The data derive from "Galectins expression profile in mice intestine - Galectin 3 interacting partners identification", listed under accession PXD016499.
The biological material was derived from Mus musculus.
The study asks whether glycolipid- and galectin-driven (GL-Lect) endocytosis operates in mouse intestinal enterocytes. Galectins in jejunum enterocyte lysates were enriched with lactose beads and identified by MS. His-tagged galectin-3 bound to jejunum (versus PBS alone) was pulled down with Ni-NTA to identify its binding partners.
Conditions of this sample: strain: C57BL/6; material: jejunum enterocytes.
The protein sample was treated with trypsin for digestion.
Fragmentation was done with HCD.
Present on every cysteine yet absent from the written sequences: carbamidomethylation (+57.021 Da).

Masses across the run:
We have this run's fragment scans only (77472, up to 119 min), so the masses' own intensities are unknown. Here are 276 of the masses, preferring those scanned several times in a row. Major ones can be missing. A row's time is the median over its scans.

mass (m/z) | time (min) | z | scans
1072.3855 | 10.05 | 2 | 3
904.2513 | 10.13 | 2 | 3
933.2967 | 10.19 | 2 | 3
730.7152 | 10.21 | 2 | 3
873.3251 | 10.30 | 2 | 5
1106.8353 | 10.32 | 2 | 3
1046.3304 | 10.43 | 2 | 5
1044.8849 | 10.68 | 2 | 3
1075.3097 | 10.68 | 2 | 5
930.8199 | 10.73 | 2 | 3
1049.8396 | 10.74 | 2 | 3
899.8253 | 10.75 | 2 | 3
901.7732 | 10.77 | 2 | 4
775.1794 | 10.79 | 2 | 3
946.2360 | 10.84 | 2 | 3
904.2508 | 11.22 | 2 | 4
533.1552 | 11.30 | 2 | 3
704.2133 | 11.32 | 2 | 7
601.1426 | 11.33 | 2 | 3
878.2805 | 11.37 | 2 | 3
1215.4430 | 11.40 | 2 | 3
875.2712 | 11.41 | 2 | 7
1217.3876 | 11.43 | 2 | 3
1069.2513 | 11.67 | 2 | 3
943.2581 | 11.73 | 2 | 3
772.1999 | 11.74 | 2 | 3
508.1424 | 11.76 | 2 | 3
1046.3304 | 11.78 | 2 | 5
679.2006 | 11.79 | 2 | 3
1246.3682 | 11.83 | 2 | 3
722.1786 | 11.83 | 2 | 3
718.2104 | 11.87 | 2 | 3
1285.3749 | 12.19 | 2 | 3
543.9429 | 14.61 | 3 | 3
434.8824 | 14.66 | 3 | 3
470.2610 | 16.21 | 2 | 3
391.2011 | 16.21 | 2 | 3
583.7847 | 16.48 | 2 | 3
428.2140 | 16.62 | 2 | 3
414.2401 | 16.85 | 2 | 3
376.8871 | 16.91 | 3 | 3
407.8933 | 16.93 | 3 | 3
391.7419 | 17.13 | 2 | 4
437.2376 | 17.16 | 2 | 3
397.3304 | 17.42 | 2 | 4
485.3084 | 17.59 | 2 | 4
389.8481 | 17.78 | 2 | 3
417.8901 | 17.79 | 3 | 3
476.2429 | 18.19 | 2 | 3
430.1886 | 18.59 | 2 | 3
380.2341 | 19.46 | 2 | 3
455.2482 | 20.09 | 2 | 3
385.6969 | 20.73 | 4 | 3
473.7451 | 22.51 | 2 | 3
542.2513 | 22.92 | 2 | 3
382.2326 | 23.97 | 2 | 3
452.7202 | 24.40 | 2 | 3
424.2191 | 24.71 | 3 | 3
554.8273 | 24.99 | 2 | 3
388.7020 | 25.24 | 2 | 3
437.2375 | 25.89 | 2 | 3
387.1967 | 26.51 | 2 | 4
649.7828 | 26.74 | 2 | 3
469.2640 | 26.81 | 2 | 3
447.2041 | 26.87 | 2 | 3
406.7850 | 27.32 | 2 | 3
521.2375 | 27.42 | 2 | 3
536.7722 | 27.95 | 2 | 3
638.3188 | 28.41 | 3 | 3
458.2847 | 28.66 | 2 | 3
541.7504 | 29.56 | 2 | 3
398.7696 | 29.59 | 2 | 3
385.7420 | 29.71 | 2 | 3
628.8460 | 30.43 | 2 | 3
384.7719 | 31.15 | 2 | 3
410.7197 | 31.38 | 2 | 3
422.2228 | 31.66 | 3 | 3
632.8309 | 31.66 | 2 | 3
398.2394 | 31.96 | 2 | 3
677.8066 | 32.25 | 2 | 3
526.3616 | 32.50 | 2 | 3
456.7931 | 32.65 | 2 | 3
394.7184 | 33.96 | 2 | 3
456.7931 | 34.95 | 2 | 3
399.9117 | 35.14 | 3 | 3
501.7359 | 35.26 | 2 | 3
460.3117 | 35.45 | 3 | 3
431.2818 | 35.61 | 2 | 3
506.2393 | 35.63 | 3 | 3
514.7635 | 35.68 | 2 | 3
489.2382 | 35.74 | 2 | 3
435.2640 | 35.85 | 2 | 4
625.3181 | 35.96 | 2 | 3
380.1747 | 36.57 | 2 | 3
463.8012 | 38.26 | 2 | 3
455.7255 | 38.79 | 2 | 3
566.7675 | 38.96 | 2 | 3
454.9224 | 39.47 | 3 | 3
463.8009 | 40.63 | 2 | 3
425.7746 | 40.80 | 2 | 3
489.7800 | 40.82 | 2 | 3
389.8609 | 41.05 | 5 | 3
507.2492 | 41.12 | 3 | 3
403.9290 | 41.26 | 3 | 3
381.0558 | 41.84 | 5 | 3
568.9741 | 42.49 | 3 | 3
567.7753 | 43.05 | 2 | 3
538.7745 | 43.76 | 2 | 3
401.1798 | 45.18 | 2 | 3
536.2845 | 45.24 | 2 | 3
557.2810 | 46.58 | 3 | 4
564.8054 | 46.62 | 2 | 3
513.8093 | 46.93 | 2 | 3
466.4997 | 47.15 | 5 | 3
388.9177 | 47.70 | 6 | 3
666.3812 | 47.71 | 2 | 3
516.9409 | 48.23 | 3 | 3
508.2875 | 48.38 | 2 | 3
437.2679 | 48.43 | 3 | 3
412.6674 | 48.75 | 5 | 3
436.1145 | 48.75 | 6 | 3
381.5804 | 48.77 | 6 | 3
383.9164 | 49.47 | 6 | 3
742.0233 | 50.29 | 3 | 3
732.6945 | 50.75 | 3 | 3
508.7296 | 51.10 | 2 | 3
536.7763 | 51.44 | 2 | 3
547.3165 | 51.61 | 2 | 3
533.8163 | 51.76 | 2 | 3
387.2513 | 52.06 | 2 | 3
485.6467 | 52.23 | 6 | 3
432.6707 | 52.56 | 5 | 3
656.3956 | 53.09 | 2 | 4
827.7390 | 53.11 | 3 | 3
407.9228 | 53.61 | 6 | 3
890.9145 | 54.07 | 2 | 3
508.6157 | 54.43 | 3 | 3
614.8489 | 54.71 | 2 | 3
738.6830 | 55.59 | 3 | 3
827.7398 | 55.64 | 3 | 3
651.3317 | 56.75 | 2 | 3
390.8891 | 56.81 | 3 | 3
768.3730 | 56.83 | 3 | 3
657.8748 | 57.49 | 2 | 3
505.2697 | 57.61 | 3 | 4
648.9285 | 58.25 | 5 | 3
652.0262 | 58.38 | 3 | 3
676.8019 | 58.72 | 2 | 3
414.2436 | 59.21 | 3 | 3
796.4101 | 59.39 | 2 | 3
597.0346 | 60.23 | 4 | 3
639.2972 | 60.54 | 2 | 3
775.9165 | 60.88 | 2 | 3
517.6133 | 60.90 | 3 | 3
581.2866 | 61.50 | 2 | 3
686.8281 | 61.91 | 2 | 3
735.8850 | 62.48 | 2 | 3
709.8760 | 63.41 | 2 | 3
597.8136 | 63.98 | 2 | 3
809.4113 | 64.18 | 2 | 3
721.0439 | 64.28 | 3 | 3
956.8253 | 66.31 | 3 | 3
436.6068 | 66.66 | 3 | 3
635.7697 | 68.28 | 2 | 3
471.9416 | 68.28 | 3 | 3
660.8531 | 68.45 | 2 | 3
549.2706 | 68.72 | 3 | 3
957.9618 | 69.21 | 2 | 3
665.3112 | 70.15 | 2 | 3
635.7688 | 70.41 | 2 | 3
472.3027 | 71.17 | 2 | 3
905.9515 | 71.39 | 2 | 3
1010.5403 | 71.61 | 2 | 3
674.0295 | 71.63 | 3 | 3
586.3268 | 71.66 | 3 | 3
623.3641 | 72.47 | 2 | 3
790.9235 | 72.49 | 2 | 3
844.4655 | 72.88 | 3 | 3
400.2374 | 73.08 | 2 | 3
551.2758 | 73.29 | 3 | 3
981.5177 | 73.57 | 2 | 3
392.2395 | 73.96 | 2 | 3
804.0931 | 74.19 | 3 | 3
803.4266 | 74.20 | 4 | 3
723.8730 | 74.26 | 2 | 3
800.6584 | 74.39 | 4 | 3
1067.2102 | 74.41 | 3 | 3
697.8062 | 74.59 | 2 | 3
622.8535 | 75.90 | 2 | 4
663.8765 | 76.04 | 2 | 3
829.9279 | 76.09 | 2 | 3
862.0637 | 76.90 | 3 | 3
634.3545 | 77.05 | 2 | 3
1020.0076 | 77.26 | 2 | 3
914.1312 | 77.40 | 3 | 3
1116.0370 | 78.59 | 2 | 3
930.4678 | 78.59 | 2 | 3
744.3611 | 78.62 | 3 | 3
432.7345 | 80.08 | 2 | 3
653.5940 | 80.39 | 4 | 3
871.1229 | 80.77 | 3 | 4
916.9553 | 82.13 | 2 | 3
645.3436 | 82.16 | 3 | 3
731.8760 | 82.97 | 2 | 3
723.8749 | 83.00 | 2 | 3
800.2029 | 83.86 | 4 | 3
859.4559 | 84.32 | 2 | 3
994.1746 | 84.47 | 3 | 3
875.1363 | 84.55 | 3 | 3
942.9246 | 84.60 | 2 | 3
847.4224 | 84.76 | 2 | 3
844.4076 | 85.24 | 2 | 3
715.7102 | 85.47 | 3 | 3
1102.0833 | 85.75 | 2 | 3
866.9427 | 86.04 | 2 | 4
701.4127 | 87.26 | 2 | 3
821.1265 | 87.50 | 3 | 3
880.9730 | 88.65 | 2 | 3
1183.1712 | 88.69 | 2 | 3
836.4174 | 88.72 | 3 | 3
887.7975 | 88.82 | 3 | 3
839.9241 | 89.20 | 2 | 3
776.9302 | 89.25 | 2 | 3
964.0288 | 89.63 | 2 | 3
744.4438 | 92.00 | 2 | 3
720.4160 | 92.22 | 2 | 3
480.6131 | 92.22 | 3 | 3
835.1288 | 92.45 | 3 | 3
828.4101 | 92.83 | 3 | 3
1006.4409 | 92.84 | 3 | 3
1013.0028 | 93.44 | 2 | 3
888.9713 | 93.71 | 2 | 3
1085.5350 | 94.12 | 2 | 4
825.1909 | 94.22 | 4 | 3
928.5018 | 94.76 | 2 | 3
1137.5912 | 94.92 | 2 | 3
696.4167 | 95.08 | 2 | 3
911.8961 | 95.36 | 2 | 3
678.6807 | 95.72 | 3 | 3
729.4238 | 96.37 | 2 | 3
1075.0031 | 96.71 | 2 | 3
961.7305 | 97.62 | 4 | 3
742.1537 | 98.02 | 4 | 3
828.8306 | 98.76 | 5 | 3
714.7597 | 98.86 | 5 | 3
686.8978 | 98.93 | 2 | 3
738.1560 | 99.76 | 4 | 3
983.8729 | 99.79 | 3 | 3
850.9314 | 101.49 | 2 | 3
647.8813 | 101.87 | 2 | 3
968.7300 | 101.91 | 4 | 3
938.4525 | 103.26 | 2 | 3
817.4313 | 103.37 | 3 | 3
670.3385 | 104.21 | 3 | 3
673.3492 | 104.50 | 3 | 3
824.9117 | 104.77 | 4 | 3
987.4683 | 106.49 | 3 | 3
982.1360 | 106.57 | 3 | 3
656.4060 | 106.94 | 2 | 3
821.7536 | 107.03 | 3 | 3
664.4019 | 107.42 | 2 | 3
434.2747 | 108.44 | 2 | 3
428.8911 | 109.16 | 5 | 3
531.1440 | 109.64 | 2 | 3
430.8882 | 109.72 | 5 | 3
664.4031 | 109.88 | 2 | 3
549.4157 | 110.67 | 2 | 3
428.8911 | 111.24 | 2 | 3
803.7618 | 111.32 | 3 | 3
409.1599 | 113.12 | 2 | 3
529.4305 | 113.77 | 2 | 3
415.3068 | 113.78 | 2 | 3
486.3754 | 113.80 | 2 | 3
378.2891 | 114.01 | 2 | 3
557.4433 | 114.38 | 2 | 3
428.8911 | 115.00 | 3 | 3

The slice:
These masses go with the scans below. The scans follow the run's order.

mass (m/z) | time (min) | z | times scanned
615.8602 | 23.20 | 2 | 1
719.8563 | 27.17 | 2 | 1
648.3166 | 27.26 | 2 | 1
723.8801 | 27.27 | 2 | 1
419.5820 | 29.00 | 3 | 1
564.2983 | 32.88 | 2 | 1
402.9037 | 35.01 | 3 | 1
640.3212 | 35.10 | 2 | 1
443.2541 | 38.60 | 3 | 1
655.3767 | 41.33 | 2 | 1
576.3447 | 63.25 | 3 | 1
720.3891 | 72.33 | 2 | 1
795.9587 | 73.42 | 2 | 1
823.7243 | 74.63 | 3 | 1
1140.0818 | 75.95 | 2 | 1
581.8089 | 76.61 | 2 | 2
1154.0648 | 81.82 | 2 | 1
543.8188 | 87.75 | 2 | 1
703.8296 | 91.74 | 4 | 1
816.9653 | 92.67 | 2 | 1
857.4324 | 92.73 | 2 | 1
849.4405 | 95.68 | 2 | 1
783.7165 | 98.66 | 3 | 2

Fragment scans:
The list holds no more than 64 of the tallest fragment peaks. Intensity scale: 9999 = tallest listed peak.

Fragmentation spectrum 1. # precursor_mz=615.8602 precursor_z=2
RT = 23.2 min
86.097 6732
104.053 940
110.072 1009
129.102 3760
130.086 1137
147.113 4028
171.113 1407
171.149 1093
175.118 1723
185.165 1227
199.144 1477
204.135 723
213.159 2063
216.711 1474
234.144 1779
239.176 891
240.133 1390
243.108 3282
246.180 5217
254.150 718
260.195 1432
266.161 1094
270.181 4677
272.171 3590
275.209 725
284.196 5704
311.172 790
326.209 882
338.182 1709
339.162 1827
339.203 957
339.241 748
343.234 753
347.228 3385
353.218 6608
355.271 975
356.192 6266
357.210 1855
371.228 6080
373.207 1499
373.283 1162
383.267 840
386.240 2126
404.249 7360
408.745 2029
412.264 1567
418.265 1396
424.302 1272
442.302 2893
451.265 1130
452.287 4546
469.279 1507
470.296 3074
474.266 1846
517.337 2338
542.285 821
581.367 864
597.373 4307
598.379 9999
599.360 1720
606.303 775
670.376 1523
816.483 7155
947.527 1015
Suggested sequence: IGIMPGHIHKK
Probability: 99%
Explained peaks: [(816.483, "y7"), (86.097, "imm(L/I)"), (284.196, "b3"), (147.113, "y1"), (129.102, "y1-H2O"), (408.745, "y7^2+"), (474.266, "y8^2+"), (412.264, "y3"), (670.376, "internal PGHIHK"), (171.113, "b2"), (130.086, "y1-NH3"), (947.527, "y8"), (110.072, "imm(H)"), (104.053, "imm(M)"), (542.285, "internal PGHIH"), (275.209, "y2")]

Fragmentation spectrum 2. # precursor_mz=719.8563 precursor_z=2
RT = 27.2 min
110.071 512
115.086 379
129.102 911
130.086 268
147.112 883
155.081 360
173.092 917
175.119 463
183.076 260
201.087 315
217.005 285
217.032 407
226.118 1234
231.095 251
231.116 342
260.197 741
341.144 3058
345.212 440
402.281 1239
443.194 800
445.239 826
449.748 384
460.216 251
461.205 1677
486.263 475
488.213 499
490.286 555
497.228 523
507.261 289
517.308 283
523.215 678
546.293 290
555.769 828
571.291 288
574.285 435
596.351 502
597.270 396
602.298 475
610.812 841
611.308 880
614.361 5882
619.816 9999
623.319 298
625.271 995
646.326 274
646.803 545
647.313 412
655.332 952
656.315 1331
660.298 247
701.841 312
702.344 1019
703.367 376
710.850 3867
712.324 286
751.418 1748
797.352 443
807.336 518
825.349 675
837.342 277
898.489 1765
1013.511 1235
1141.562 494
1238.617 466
Suggested sequence: EAPQDFHPDRVK
Probability: 99%
Explained peaks: [(619.816, "y10^2+"), (614.361, "y5"), (710.850, "prec-H2O^2+"), (341.144, "internal PQD"), (898.489, "y7"), (751.418, "y6"), (402.281, "y3"), (1013.511, "y8"), (226.118, "internal PQ"), (625.271, "internal PQDFH"), (655.332, "y11^2+"), (173.092, "a2"), (129.102, "y1-H2O"), (147.112, "y1"), (611.308, "y10-NH3^2+"), (610.812, "y10-H2O^2+"), (523.215, "b5-H2O"), (825.349, "b7"), (646.803, "b11^2+"), (807.336, "b7-H2O"), (110.071, "imm(H)"), (596.351, "y5-H2O"), (488.213, "internal PQDF"), (1141.562, "y9"), (1238.617, "y10"), (797.352, "a7"), (597.270, "b10^2+"), (449.748, "y7^2+"), (201.087, "b2"), (507.261, "y8^2+"), (571.291, "y9^2+"), (517.308, "y4"), (646.326, "y11-H2O^2+"), (130.086, "y1-NH3"), (183.076, "b2-H2O")]

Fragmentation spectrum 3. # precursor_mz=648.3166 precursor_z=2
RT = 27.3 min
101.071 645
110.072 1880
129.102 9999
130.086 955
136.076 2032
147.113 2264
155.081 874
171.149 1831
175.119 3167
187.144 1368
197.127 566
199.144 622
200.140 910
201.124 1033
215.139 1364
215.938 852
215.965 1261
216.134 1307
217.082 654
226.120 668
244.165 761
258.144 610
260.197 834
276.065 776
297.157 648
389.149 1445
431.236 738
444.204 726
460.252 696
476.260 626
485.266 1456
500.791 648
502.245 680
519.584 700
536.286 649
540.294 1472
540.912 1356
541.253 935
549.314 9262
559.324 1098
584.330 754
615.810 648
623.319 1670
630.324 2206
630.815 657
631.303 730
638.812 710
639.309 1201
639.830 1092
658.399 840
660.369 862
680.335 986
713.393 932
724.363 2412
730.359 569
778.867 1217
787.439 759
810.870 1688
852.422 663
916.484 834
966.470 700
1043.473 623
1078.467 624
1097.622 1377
Suggested sequence: LTDNQTSTM[Oxidation]IR
Probability: 99%
Explained peaks: [(175.119, "y1"), (724.363, "y6"), (623.319, "y5"), (187.144, "a2"), (215.139, "b2"), (639.309, "prec-H2O^2+"), (541.253, "y9^2+"), (660.369, "y6-CH4SO"), (444.204, "b4"), (966.470, "y8"), (852.422, "y7"), (536.286, "y4"), (101.071, "imm(Q)"), (197.127, "b2-H2O")]

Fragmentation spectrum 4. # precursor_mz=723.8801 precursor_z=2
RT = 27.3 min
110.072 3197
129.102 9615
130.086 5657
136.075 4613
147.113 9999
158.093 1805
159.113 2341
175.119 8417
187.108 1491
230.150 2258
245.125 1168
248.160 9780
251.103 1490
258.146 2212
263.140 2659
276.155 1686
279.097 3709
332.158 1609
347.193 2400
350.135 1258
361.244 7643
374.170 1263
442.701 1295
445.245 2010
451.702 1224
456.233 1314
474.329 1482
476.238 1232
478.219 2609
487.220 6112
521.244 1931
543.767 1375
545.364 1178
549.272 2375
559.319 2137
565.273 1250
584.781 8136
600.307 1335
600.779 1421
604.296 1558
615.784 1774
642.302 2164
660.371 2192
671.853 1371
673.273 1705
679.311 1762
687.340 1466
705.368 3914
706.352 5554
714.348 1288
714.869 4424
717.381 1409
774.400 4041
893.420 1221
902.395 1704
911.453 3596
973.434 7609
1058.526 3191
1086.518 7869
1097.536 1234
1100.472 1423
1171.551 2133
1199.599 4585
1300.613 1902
Suggested sequence: GERDSQTQAILTK
Probability: 80%
Explained peaks: [(147.113, "y1"), (248.160, "y2"), (129.102, "y1-H2O"), (1086.518, "b10"), (361.244, "y3"), (973.434, "b9"), (487.220, "b9^2+"), (130.086, "y1-NH3"), (1199.599, "b11"), (714.869, "prec-H2O^2+"), (1058.526, "a10"), (478.219, "b9-H2O^2+"), (230.150, "y2-H2O"), (902.395, "b8"), (474.329, "y4"), (543.767, "b10^2+"), (600.307, "b11^2+"), (442.701, "b8-H2O^2+"), (451.702, "b8^2+"), (545.364, "y5")]

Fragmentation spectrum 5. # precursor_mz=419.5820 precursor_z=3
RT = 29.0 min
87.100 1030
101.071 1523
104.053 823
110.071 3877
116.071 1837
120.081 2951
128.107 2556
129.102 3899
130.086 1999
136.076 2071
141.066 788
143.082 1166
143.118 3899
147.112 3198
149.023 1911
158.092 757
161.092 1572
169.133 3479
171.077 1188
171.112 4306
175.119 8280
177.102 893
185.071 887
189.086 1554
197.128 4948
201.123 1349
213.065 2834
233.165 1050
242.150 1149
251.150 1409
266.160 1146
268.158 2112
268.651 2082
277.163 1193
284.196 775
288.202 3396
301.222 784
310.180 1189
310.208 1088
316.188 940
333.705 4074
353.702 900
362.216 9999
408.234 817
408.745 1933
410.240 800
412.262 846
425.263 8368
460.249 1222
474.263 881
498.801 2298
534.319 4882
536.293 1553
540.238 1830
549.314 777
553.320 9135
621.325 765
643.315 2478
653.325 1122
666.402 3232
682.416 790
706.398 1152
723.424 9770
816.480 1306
Suggested sequence: [Delta:H(2)C(2)]-IGIMPGHIHKK
Probability: 45%
Explained peaks: [(197.128, "b2"), (129.102, "y1-H2O"), (110.071, "imm(H)"), (169.133, "a2"), (147.112, "y1"), (130.086, "y1-NH3"), (408.745, "y7^2+"), (816.480, "y7"), (310.208, "b3"), (474.263, "y8^2+"), (412.262, "y3"), (104.053, "imm(M)")]

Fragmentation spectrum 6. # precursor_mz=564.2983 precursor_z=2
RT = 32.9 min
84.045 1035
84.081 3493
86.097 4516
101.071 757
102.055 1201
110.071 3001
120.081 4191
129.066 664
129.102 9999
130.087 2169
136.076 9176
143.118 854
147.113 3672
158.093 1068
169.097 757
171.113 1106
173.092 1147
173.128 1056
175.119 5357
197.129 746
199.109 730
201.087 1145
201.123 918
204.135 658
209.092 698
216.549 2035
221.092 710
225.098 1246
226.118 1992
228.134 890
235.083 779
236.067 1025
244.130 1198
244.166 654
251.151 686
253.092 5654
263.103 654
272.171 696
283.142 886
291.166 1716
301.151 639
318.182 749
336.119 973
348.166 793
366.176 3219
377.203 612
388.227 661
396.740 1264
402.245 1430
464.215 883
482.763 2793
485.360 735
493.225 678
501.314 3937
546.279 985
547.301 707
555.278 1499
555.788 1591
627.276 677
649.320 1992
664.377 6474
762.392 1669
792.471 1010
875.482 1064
Suggested sequence: YGDKYVNLR
Probability: 99%
Explained peaks: [(136.076, "imm(Y)"), (664.377, "y5"), (175.119, "y1"), (86.097, "imm(L/I)"), (501.314, "y4"), (84.081, "imm(K-NH3)"), (482.763, "y8^2+"), (402.245, "y3"), (396.740, "y6^2+"), (158.093, "y1-NH3"), (792.471, "y6"), (336.119, "b3"), (464.215, "b4"), (221.092, "b2"), (627.276, "b5"), (388.227, "y6-NH3^2+"), (301.151, "internal GDK")]

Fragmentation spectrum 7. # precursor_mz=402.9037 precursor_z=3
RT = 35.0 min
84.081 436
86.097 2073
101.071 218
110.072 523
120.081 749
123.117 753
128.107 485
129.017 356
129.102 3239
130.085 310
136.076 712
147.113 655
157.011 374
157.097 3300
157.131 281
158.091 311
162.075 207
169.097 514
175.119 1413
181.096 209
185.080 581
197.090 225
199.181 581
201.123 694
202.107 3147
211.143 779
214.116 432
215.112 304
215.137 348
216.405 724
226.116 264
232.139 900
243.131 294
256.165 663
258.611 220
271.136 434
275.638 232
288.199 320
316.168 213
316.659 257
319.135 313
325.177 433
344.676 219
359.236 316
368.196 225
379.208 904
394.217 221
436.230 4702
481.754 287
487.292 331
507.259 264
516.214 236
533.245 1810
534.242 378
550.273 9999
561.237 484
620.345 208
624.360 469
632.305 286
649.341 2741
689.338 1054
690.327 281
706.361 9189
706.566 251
Suggested sequence: LLEVQHQALR
Probability: 90%
Explained peaks: [(86.097, "imm(L/I)"), (175.119, "y1"), (199.181, "a2"), (110.072, "imm(H)"), (487.292, "y4"), (288.199, "y2"), (359.236, "y3"), (158.091, "y1-NH3"), (481.754, "y8-H2O^2+"), (368.196, "y6-NH3^2+"), (101.071, "imm(Q)")]

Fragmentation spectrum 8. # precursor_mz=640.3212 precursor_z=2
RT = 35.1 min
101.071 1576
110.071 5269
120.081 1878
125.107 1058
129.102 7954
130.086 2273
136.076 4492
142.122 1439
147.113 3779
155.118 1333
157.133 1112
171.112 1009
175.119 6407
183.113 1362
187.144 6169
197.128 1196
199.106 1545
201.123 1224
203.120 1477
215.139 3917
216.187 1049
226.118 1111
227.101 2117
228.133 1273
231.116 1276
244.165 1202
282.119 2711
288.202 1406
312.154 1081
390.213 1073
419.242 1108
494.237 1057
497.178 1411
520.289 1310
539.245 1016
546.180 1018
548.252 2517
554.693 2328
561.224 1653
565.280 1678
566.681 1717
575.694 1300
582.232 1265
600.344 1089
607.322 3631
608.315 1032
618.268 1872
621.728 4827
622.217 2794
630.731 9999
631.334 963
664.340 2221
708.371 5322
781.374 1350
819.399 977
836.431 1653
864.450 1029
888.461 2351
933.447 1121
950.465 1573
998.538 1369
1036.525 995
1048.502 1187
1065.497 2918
Relative to scan 3, this peptide measures about 15.99 Da lighter. Shared peaks include scan 3's b2 and y1. Shifted by that mass: scan 3's y4 to 520.289, y5 to 607.322, y6 to 708.371, y7 to 836.431, y8 to 950.465.
Suggested sequence: LTDNQTSTMIR
Probability: 99%
Explained peaks: [(175.119, "y1"), (187.144, "a2"), (708.371, "y6"), (215.139, "b2"), (607.322, "y5"), (1065.497, "y9"), (836.431, "y7"), (101.071, "imm(Q)"), (950.465, "y8"), (288.202, "y2"), (520.289, "y4"), (197.128, "b2-H2O"), (933.447, "y8-NH3"), (419.242, "y3"), (312.154, "b3-H2O"), (819.399, "y7-NH3")]

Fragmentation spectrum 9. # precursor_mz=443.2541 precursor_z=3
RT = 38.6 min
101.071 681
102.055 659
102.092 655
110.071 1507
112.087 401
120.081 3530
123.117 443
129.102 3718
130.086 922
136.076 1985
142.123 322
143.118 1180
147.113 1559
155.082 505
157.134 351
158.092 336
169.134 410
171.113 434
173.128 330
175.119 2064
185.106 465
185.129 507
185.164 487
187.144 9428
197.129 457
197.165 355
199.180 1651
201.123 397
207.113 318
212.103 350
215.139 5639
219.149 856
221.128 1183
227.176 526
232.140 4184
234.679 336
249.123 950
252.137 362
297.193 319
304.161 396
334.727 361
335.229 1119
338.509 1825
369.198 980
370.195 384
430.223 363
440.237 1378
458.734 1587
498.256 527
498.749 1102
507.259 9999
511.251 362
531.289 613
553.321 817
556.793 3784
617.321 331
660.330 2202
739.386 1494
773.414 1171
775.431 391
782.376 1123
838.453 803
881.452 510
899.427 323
Suggested sequence: KLTFVGELAHGR
Probability: 99%
Explained peaks: [(232.140, "y2"), (120.081, "imm(F)"), (175.119, "y1"), (110.071, "imm(H)"), (739.386, "y7"), (440.237, "y4"), (369.198, "y3"), (553.321, "y5"), (838.453, "y8"), (102.055, "imm(E)"), (185.106, "y3^2+"), (112.087, "imm(R-NH3)"), (775.431, "b7"), (370.195, "y7^2+"), (158.092, "y1-NH3")]

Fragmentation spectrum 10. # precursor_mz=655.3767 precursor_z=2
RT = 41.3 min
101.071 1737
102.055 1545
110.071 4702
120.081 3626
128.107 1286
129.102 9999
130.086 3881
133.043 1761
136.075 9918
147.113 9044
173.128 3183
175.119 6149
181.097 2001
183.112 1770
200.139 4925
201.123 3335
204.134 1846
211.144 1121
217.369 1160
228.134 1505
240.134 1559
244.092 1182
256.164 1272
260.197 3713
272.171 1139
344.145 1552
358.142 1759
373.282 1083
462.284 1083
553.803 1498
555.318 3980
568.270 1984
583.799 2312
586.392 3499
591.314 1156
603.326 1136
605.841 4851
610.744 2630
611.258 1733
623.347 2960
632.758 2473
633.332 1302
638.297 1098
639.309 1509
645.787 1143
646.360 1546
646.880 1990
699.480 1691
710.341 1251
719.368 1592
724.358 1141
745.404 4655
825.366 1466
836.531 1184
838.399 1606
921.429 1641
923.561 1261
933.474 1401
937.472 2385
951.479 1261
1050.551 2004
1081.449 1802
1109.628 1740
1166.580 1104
Suggested sequence: VTGESHIGGVLLK
Probability: 99%
Explained peaks: [(129.102, "y1-H2O"), (147.113, "y1"), (605.841, "y12^2+"), (110.071, "imm(H)"), (555.318, "y11^2+"), (130.086, "y1-NH3"), (260.197, "y2"), (586.392, "y6"), (201.123, "b2"), (173.128, "a2"), (937.472, "b10"), (1050.551, "b11"), (183.112, "b2-H2O"), (1109.628, "y11"), (699.480, "y7"), (838.399, "b9"), (240.134, "b3-H2O"), (646.360, "prec-H2O^2+"), (102.055, "imm(E)"), (228.134, "internal IGG"), (923.561, "y9"), (836.531, "y8"), (724.358, "b7"), (373.282, "y3"), (462.284, "y9^2+")]

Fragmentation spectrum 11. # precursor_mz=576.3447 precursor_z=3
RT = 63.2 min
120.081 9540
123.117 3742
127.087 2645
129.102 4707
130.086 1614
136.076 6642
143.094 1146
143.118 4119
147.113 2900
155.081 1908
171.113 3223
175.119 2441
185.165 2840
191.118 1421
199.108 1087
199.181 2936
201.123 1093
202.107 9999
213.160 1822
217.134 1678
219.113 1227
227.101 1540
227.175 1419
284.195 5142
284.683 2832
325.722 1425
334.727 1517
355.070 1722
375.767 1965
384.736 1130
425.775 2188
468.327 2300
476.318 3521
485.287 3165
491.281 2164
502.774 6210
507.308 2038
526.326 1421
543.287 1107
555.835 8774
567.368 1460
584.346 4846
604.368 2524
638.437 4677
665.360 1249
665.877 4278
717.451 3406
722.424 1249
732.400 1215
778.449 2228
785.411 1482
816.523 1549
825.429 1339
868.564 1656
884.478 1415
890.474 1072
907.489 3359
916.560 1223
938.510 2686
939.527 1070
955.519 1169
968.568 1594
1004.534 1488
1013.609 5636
Suggested sequence: GILLYGPPGTGKTLIAR
Probability: 99%
Explained peaks: [(555.835, "y11^2+"), (136.076, "imm(Y)"), (1013.609, "y10"), (284.195, "b3"), (584.346, "y12^2+"), (665.877, "y13^2+"), (143.118, "a2"), (171.113, "b2"), (175.119, "y1"), (507.308, "y10^2+"), (722.424, "y14^2+"), (916.560, "y9")]
Likely also present: RVIVIGIGNSGGDLAVEISHTAK [z=4] - y1 147.113, b4 468.327, y5 543.287, b6 638.437, y7 785.411, y8 884.478, y9 955.519

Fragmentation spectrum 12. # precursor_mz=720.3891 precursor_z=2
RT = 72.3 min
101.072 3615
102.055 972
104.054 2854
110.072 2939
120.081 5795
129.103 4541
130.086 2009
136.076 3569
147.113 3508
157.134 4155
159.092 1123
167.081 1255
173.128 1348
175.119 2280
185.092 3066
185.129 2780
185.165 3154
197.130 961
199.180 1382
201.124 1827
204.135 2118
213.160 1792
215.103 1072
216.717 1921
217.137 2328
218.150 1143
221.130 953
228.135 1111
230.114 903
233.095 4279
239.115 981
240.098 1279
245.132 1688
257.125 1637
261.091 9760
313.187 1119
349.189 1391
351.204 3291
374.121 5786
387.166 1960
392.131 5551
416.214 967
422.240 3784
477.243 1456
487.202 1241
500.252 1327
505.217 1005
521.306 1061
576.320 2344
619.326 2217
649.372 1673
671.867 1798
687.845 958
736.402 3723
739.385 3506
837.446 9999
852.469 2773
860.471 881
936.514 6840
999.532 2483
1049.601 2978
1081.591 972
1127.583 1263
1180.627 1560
Suggested sequence: ALQQFLYVQMAK
Probability: 99%
Explained peaks: [(120.081, "imm(F)"), (129.103, "y1-H2O"), (157.134, "a2"), (101.072, "imm(Q)"), (136.076, "imm(Y)"), (147.113, "y1"), (739.385, "y6"), (104.054, "imm(M)"), (185.129, "b2"), (852.469, "y7"), (999.532, "y8"), (576.320, "y5"), (130.086, "y1-NH3"), (201.124, "y2-NH3"), (477.243, "y4"), (349.189, "y3"), (1127.583, "y9"), (218.150, "y2"), (313.187, "b3")]
Likely also present: EMMLVTSGAVAFGK [z=2] - y2 204.135, b2 261.091, y3 351.204, b3 392.131, y4 422.240, b4 505.217, y5 521.306, y7 649.372, y8 736.402, y9 837.446, y10 936.514, y11 1049.601

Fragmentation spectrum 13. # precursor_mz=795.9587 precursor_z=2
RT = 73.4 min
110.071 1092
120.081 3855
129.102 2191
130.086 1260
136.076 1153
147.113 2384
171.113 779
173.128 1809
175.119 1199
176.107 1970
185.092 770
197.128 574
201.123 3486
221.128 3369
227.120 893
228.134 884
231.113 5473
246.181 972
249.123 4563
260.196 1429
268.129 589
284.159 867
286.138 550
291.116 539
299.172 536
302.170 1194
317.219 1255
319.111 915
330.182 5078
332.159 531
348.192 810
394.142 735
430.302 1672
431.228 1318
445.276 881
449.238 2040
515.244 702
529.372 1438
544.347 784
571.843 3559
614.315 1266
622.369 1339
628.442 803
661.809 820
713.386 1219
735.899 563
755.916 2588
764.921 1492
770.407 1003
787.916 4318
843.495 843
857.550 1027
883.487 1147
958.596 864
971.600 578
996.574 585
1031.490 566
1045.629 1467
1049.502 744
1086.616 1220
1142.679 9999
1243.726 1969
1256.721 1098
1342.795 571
Suggested sequence: FTVTPSTTQVVGILK
Probability: 99%
Explained peaks: [(1142.679, "y11"), (231.113, "b2-H2O"), (330.182, "b3-H2O"), (249.123, "b2"), (120.081, "imm(F)"), (571.843, "y11^2+"), (201.123, "internal TV"), (221.128, "a2"), (147.113, "y1"), (129.102, "y1-H2O"), (449.238, "b4"), (1243.726, "y12"), (173.128, "internal TV-CO"), (430.302, "y4"), (1045.629, "y10"), (529.372, "y5"), (260.196, "y2"), (622.369, "y12^2+"), (431.228, "b4-H2O"), (614.315, "internal PSTTQV"), (130.086, "y1-NH3"), (302.170, "internal TVT"), (857.550, "y8"), (228.134, "internal QV"), (284.159, "internal TVT-H2O"), (958.596, "y9"), (348.192, "b3"), (628.442, "y6"), (171.113, "internal GI"), (185.092, "internal PS"), (515.244, "internal PSTTQ"), (268.129, "internal TPS-H2O"), (1342.795, "y13"), (286.138, "internal TPS")]

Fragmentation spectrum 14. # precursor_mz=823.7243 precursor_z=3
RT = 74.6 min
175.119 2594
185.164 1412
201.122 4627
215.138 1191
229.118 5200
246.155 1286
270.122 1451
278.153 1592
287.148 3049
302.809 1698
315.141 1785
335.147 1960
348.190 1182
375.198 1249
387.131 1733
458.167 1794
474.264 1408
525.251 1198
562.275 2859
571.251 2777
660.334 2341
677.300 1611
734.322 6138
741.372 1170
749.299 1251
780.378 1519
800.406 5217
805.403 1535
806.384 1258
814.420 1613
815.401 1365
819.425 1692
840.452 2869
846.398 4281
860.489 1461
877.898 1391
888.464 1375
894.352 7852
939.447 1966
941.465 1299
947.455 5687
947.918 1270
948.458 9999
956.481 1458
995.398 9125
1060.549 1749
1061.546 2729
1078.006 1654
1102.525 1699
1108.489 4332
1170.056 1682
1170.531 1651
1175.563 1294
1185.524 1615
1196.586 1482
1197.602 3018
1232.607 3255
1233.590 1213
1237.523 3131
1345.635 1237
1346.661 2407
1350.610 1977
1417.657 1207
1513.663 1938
Suggested sequence: QWVEGDKLYLELTCGDQVCR
Probability: 99%
Explained peaks: [(995.398, "y8"), (894.352, "y7"), (734.322, "y6"), (1108.489, "y9"), (1237.523, "y10"), (287.148, "a2"), (562.275, "y4"), (175.119, "y1"), (1350.610, "y11"), (939.447, "b8-NH3"), (335.147, "y2"), (1513.663, "y12"), (315.141, "b2"), (1102.525, "b9-NH3"), (1078.006, "y18^2+"), (677.300, "y5"), (956.481, "b8")]

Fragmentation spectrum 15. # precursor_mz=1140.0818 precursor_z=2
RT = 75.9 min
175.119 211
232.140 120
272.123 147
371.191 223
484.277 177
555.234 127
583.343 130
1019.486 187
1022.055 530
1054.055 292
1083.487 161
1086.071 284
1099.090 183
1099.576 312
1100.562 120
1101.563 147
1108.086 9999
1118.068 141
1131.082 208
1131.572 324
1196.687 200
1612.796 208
Suggested sequence: GDVVIVLTGWRPGSGFTNTM[Oxidation]R
Probability: 90%
Explained peaks: [(1108.086, "prec-CH4SO^2+"), (1022.055, "y19-CH4SO^2+"), (1131.572, "prec-NH3^2+"), (1054.055, "y19^2+"), (371.191, "b4"), (175.119, "y1"), (1131.082, "prec-H2O^2+"), (1019.486, "y10-CH4SO"), (484.277, "b5"), (1083.487, "y10"), (272.123, "b3"), (583.343, "b6")]

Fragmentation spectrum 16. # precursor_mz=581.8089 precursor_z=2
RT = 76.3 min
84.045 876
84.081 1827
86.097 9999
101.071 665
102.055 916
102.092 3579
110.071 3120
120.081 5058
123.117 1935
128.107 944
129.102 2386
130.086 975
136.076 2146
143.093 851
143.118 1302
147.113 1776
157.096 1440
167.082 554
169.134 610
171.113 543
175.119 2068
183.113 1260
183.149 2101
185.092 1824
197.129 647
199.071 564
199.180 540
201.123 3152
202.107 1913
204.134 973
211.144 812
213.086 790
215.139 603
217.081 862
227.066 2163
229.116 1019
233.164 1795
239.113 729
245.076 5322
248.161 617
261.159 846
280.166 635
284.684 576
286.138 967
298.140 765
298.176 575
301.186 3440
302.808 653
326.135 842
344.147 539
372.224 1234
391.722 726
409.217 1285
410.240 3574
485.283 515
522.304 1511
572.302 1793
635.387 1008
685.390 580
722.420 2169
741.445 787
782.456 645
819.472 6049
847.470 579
Suggested sequence: EDVPSLLSFR
Probability: 99%
Explained peaks: [(86.097, "imm(L/I)"), (819.472, "y7"), (245.076, "b2"), (120.081, "imm(F)"), (410.240, "y7^2+"), (201.123, "internal SL"), (722.420, "y6"), (227.066, "b2-H2O"), (175.119, "y1"), (185.092, "internal PS"), (522.304, "y4"), (157.096, "internal PS-CO"), (409.217, "y3"), (183.113, "internal SL-H2O"), (635.387, "y5"), (102.055, "a1"), (84.045, "imm(E-H2O)"), (217.081, "a2"), (326.135, "b3-H2O"), (197.129, "internal VP"), (280.166, "internal PSL-H2O"), (169.134, "internal VP-CO"), (298.176, "internal PSL"), (167.082, "internal PS-H2O"), (344.147, "b3")]

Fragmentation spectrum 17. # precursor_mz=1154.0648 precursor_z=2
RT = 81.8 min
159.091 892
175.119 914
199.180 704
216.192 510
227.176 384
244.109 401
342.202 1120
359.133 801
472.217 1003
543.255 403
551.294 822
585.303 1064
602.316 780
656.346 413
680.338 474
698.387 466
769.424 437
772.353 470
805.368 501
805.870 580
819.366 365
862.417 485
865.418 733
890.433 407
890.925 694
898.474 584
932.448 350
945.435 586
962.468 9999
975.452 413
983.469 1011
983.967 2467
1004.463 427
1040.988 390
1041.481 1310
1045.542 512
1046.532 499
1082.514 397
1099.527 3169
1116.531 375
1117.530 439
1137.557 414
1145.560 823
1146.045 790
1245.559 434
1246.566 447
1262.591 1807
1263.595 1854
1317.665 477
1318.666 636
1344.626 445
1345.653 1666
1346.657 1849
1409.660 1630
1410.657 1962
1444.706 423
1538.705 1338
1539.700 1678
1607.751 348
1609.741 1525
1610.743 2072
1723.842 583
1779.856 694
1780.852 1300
Suggested sequence: LIDWGLAEFYHPGQEYNVR
Probability: 99%
Explained peaks: [(962.468, "y8"), (1099.527, "y9"), (1610.743, "y13 M+1"), (1410.657, "y11 M+1"), (1263.595, "y10 M+1"), (1346.657, "b11 M+1"), (1262.591, "y10"), (1539.700, "y12 M+1"), (1345.653, "b11"), (1409.660, "y11"), (1609.741, "y13"), (1538.705, "y12"), (1780.852, "y15 M+1"), (342.202, "b3"), (585.303, "b5"), (983.469, "y16^2+"), (472.217, "internal IDWG"), (175.119, "y1"), (159.091, "imm(W)"), (1145.560, "prec-NH3^2+"), (551.294, "y4"), (359.133, "internal DWG"), (865.418, "y7"), (199.180, "a2"), (1779.856, "y15"), (1318.666, "a11 M+1"), (945.435, "y8-NH3"), (898.474, "b8"), (805.870, "y13^2+ M+1"), (1045.542, "b9"), (805.368, "y13^2+"), (1317.665, "a11"), (680.338, "y5"), (698.387, "b6"), (1246.566, "y10-NH3 M+1"), (769.424, "b7"), (1245.559, "y10-NH3"), (890.433, "y15^2+"), (244.109, "internal WG"), (1040.988, "y17^2+"), (227.176, "b2")]

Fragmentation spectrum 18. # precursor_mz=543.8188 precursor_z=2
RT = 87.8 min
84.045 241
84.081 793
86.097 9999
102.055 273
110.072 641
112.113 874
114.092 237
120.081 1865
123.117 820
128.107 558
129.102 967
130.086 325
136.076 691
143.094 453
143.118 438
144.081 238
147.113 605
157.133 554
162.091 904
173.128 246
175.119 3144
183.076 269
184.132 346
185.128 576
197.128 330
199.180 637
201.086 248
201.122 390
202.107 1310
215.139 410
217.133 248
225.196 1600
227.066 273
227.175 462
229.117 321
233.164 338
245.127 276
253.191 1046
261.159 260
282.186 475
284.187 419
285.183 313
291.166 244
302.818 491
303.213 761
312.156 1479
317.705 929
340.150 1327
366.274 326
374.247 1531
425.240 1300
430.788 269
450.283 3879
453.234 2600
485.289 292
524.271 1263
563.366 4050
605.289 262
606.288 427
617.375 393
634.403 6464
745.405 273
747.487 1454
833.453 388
Suggested sequence: [Gln->pyro-Glu]-QDILAIFKR
Probability: 99%
Explained peaks: [(86.097, "imm(L/I)"), (634.403, "y5"), (563.366, "y4"), (450.283, "y3"), (175.119, "y1"), (453.234, "b4"), (120.081, "imm(F)"), (374.247, "y6^2+"), (312.156, "a3"), (747.487, "y6"), (340.150, "b3"), (425.240, "a4"), (524.271, "b5"), (317.705, "y5^2+"), (84.081, "imm(K-NH3)"), (303.213, "y2"), (199.180, "internal IL-CO"), (185.128, "internal LA"), (157.133, "internal LA-CO"), (282.186, "y4^2+"), (227.175, "internal IL"), (617.375, "y5-NH3"), (201.122, "internal DI-CO"), (233.164, "internal IF-CO"), (229.117, "internal DI"), (227.066, "b2"), (430.788, "y7^2+"), (261.159, "internal IF"), (84.045, "a1")]

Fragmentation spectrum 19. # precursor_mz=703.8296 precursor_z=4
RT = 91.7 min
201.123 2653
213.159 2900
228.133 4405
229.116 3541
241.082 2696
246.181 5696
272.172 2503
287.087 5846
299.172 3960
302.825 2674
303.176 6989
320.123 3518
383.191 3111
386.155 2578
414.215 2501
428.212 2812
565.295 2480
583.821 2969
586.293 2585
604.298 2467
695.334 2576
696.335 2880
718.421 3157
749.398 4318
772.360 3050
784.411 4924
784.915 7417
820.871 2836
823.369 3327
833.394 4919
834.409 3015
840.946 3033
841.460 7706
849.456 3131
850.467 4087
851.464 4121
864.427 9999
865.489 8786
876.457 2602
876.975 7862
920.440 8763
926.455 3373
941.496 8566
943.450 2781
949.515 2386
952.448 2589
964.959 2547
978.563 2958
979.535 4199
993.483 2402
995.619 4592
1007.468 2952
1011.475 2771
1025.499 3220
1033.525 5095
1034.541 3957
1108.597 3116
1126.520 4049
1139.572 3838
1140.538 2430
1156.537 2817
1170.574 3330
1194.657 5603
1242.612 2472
Suggested sequence: [Acetyl]-EDVLYHFNLSTSTHDFPAMFGDVK
Probability: 40%
Explained peaks: [(864.427, "y8"), (287.087, "b2"), (246.181, "y2"), (1126.520, "y10"), (1007.468, "y18^2+"), (696.335, "y6"), (1156.537, "b9-NH3"), (386.155, "b3"), (565.295, "y5"), (993.483, "y9-H2O")]

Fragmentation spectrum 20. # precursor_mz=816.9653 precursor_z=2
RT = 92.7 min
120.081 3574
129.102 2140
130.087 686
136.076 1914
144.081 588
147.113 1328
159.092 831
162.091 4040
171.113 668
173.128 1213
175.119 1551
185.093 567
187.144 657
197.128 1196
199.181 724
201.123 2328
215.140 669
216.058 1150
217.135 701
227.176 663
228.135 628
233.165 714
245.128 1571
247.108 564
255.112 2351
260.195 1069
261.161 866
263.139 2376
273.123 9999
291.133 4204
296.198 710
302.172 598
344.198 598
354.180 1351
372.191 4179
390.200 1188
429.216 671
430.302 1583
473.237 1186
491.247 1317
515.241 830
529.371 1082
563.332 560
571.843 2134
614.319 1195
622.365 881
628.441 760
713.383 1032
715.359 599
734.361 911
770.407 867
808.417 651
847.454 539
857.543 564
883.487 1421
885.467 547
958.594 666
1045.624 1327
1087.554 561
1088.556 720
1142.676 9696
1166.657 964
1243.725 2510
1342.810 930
Against scan 13, the neutral mass is about 42.01 Da heavier. Shared peaks include scan 13's y6, y8, y9, y10, y11, y11^2+, y12 and y12^2+. Shifted by that mass: that scan's b2 to 291.133, b3 to 390.200, b4 to 491.247.
Suggested sequence: [Acetyl]-FTVTPSTTQVVGILK
Probability: 75%
Explained peaks: [(273.123, "b2-H2O"), (1142.676, "y11"), (291.133, "b2"), (372.191, "b3-H2O"), (162.091, "a1"), (120.081, "imm(F)"), (1243.725, "y12"), (263.139, "a2"), (201.123, "internal TV"), (129.102, "y1-H2O"), (571.843, "y11^2+"), (430.302, "y4"), (147.113, "y1"), (1045.624, "y10"), (491.247, "b4"), (173.128, "internal TV-CO"), (390.200, "b3"), (473.237, "b4-H2O"), (529.371, "y5"), (260.195, "y2"), (622.365, "y12^2+"), (628.441, "y6"), (199.181, "internal IL-CO"), (130.087, "y1-NH3"), (171.113, "internal GI"), (958.594, "y9"), (227.176, "internal IL"), (228.135, "internal QV"), (302.172, "internal TVT"), (185.093, "internal PS"), (857.543, "y8"), (563.332, "y11-NH3^2+")]

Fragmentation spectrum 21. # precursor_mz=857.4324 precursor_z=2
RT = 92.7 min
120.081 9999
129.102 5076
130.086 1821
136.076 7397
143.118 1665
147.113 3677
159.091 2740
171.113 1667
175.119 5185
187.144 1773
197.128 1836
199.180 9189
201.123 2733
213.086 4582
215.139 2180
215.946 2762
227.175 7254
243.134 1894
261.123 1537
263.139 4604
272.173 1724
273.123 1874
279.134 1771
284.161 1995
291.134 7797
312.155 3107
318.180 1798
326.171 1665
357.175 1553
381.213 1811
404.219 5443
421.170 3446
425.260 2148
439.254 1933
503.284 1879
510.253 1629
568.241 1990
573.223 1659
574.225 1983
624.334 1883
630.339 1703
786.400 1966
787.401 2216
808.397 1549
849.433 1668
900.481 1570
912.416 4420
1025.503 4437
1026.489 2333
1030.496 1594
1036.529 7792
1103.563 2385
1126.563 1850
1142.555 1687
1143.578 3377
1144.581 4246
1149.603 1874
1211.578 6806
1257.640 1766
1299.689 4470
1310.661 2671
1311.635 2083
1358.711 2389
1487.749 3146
Suggested sequence: [Acetyl]-TFLVWINEEDHLR
Probability: 75%
Explained peaks: [(120.081, "imm(F)"), (291.134, "b2"), (1211.578, "y9"), (404.219, "b3"), (175.119, "y1"), (263.139, "a2"), (1025.503, "y8"), (912.416, "y7"), (159.091, "imm(W)"), (1310.661, "y10"), (425.260, "y3"), (503.284, "b4"), (273.123, "b2-H2O"), (357.175, "internal INE")]

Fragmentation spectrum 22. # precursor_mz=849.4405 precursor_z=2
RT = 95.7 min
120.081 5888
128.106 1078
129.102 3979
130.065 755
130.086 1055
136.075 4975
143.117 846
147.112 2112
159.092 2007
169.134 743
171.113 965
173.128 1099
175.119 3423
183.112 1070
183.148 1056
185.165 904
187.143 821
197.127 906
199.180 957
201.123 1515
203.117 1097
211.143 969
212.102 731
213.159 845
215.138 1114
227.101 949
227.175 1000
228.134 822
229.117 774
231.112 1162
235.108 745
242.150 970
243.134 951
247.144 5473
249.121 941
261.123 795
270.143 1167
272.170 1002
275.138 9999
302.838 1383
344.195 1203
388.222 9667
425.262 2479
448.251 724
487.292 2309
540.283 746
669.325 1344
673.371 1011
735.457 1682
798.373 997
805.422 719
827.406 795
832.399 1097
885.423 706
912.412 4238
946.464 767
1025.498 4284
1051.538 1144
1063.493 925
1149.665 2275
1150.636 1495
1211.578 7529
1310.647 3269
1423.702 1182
Suggested sequence: [Delta:H(2)C(2)]-TFLVWINEEDHLR
Probability: 80%
Explained peaks: [(275.138, "b2"), (388.222, "b3"), (1211.578, "y9"), (120.081, "imm(F)"), (247.144, "a2"), (1025.498, "y8"), (912.412, "y7"), (175.119, "y1"), (1310.647, "y10"), (425.262, "y3"), (487.292, "b4"), (159.092, "imm(W)"), (669.325, "y5"), (673.371, "b5"), (798.373, "y6"), (185.165, "internal LV-CO"), (213.159, "internal LV"), (228.134, "internal IN"), (540.283, "y4")]

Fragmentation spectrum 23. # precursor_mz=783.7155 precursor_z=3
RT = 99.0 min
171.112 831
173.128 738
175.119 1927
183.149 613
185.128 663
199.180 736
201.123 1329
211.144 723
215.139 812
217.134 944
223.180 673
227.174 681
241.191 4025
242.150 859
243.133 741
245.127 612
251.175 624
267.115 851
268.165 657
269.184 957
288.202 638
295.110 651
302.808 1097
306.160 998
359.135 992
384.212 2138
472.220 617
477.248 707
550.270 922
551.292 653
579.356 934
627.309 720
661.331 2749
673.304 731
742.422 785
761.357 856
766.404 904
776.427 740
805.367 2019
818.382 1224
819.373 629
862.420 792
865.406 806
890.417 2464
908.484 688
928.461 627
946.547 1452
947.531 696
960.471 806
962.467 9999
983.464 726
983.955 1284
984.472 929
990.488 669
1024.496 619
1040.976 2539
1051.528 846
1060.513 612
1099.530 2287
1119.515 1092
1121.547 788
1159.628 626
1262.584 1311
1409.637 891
Against scan 17, this peptide measures about 42.01 Da heavier. Shared peaks include scan 17's y8, y9, y10, y11, y13^2+, y15^2+, y16^2+ and y17^2+. Shifted by that mass: scan 17's b2 to 269.184, b3 to 384.212, b5 to 627.309.
Suggested sequence: [Acetyl]-LIDWGLAEFYHPGQEYNVR
Probability: 80%
Explained peaks: [(962.467, "y8"), (241.191, "a2"), (1040.976, "y17^2+"), (890.417, "y15^2+"), (1099.530, "y9"), (384.212, "b3"), (805.367, "y13^2+"), (175.119, "y1"), (1262.584, "y10"), (359.135, "internal DWG"), (269.184, "b2"), (550.270, "y9^2+"), (1409.637, "y11"), (242.150, "internal GLA"), (171.112, "internal GL"), (865.406, "y7"), (983.464, "y16^2+"), (627.309, "b5"), (185.128, "internal LA"), (551.292, "y4"), (251.175, "b2-H2O"), (472.220, "internal IDWG")]

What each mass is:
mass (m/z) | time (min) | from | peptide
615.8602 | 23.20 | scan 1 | IGIMPGHIHKK
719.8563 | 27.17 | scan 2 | EAPQDFHPDRVK
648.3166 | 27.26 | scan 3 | LTDNQTSTM[Oxidation]IR
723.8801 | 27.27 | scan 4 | GERDSQTQAILTK (uncertain)
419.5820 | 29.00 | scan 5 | [Delta:H(2)C(2)]-IGIMPGHIHKK (only a guess)
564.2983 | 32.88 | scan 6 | YGDKYVNLR
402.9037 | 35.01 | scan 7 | LLEVQHQALR
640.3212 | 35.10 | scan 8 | LTDNQTSTMIR
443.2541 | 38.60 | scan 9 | KLTFVGELAHGR
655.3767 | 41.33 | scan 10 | VTGESHIGGVLLK
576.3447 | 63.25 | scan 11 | GILLYGPPGTGKTLIAR
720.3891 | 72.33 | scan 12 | ALQQFLYVQMAK
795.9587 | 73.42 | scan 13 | FTVTPSTTQVVGILK
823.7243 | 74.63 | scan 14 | QWVEGDKLYLELTCGDQVCR
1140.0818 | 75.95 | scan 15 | GDVVIVLTGWRPGSGFTNTM[Oxidation]R
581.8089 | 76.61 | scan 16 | EDVPSLLSFR
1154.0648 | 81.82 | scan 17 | LIDWGLAEFYHPGQEYNVR
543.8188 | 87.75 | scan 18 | [Gln->pyro-Glu]-QDILAIFKR
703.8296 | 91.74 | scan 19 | [Acetyl]-EDVLYHFNLSTSTHDFPAMFGDVK (only a guess)
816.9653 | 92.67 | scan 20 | [Acetyl]-FTVTPSTTQVVGILK (uncertain)
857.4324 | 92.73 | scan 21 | [Acetyl]-TFLVWINEEDHLR (uncertain)
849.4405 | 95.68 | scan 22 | [Delta:H(2)C(2)]-TFLVWINEEDHLR (uncertain)
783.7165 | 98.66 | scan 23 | [Acetyl]-LIDWGLAEFYHPGQEYNVR (uncertain)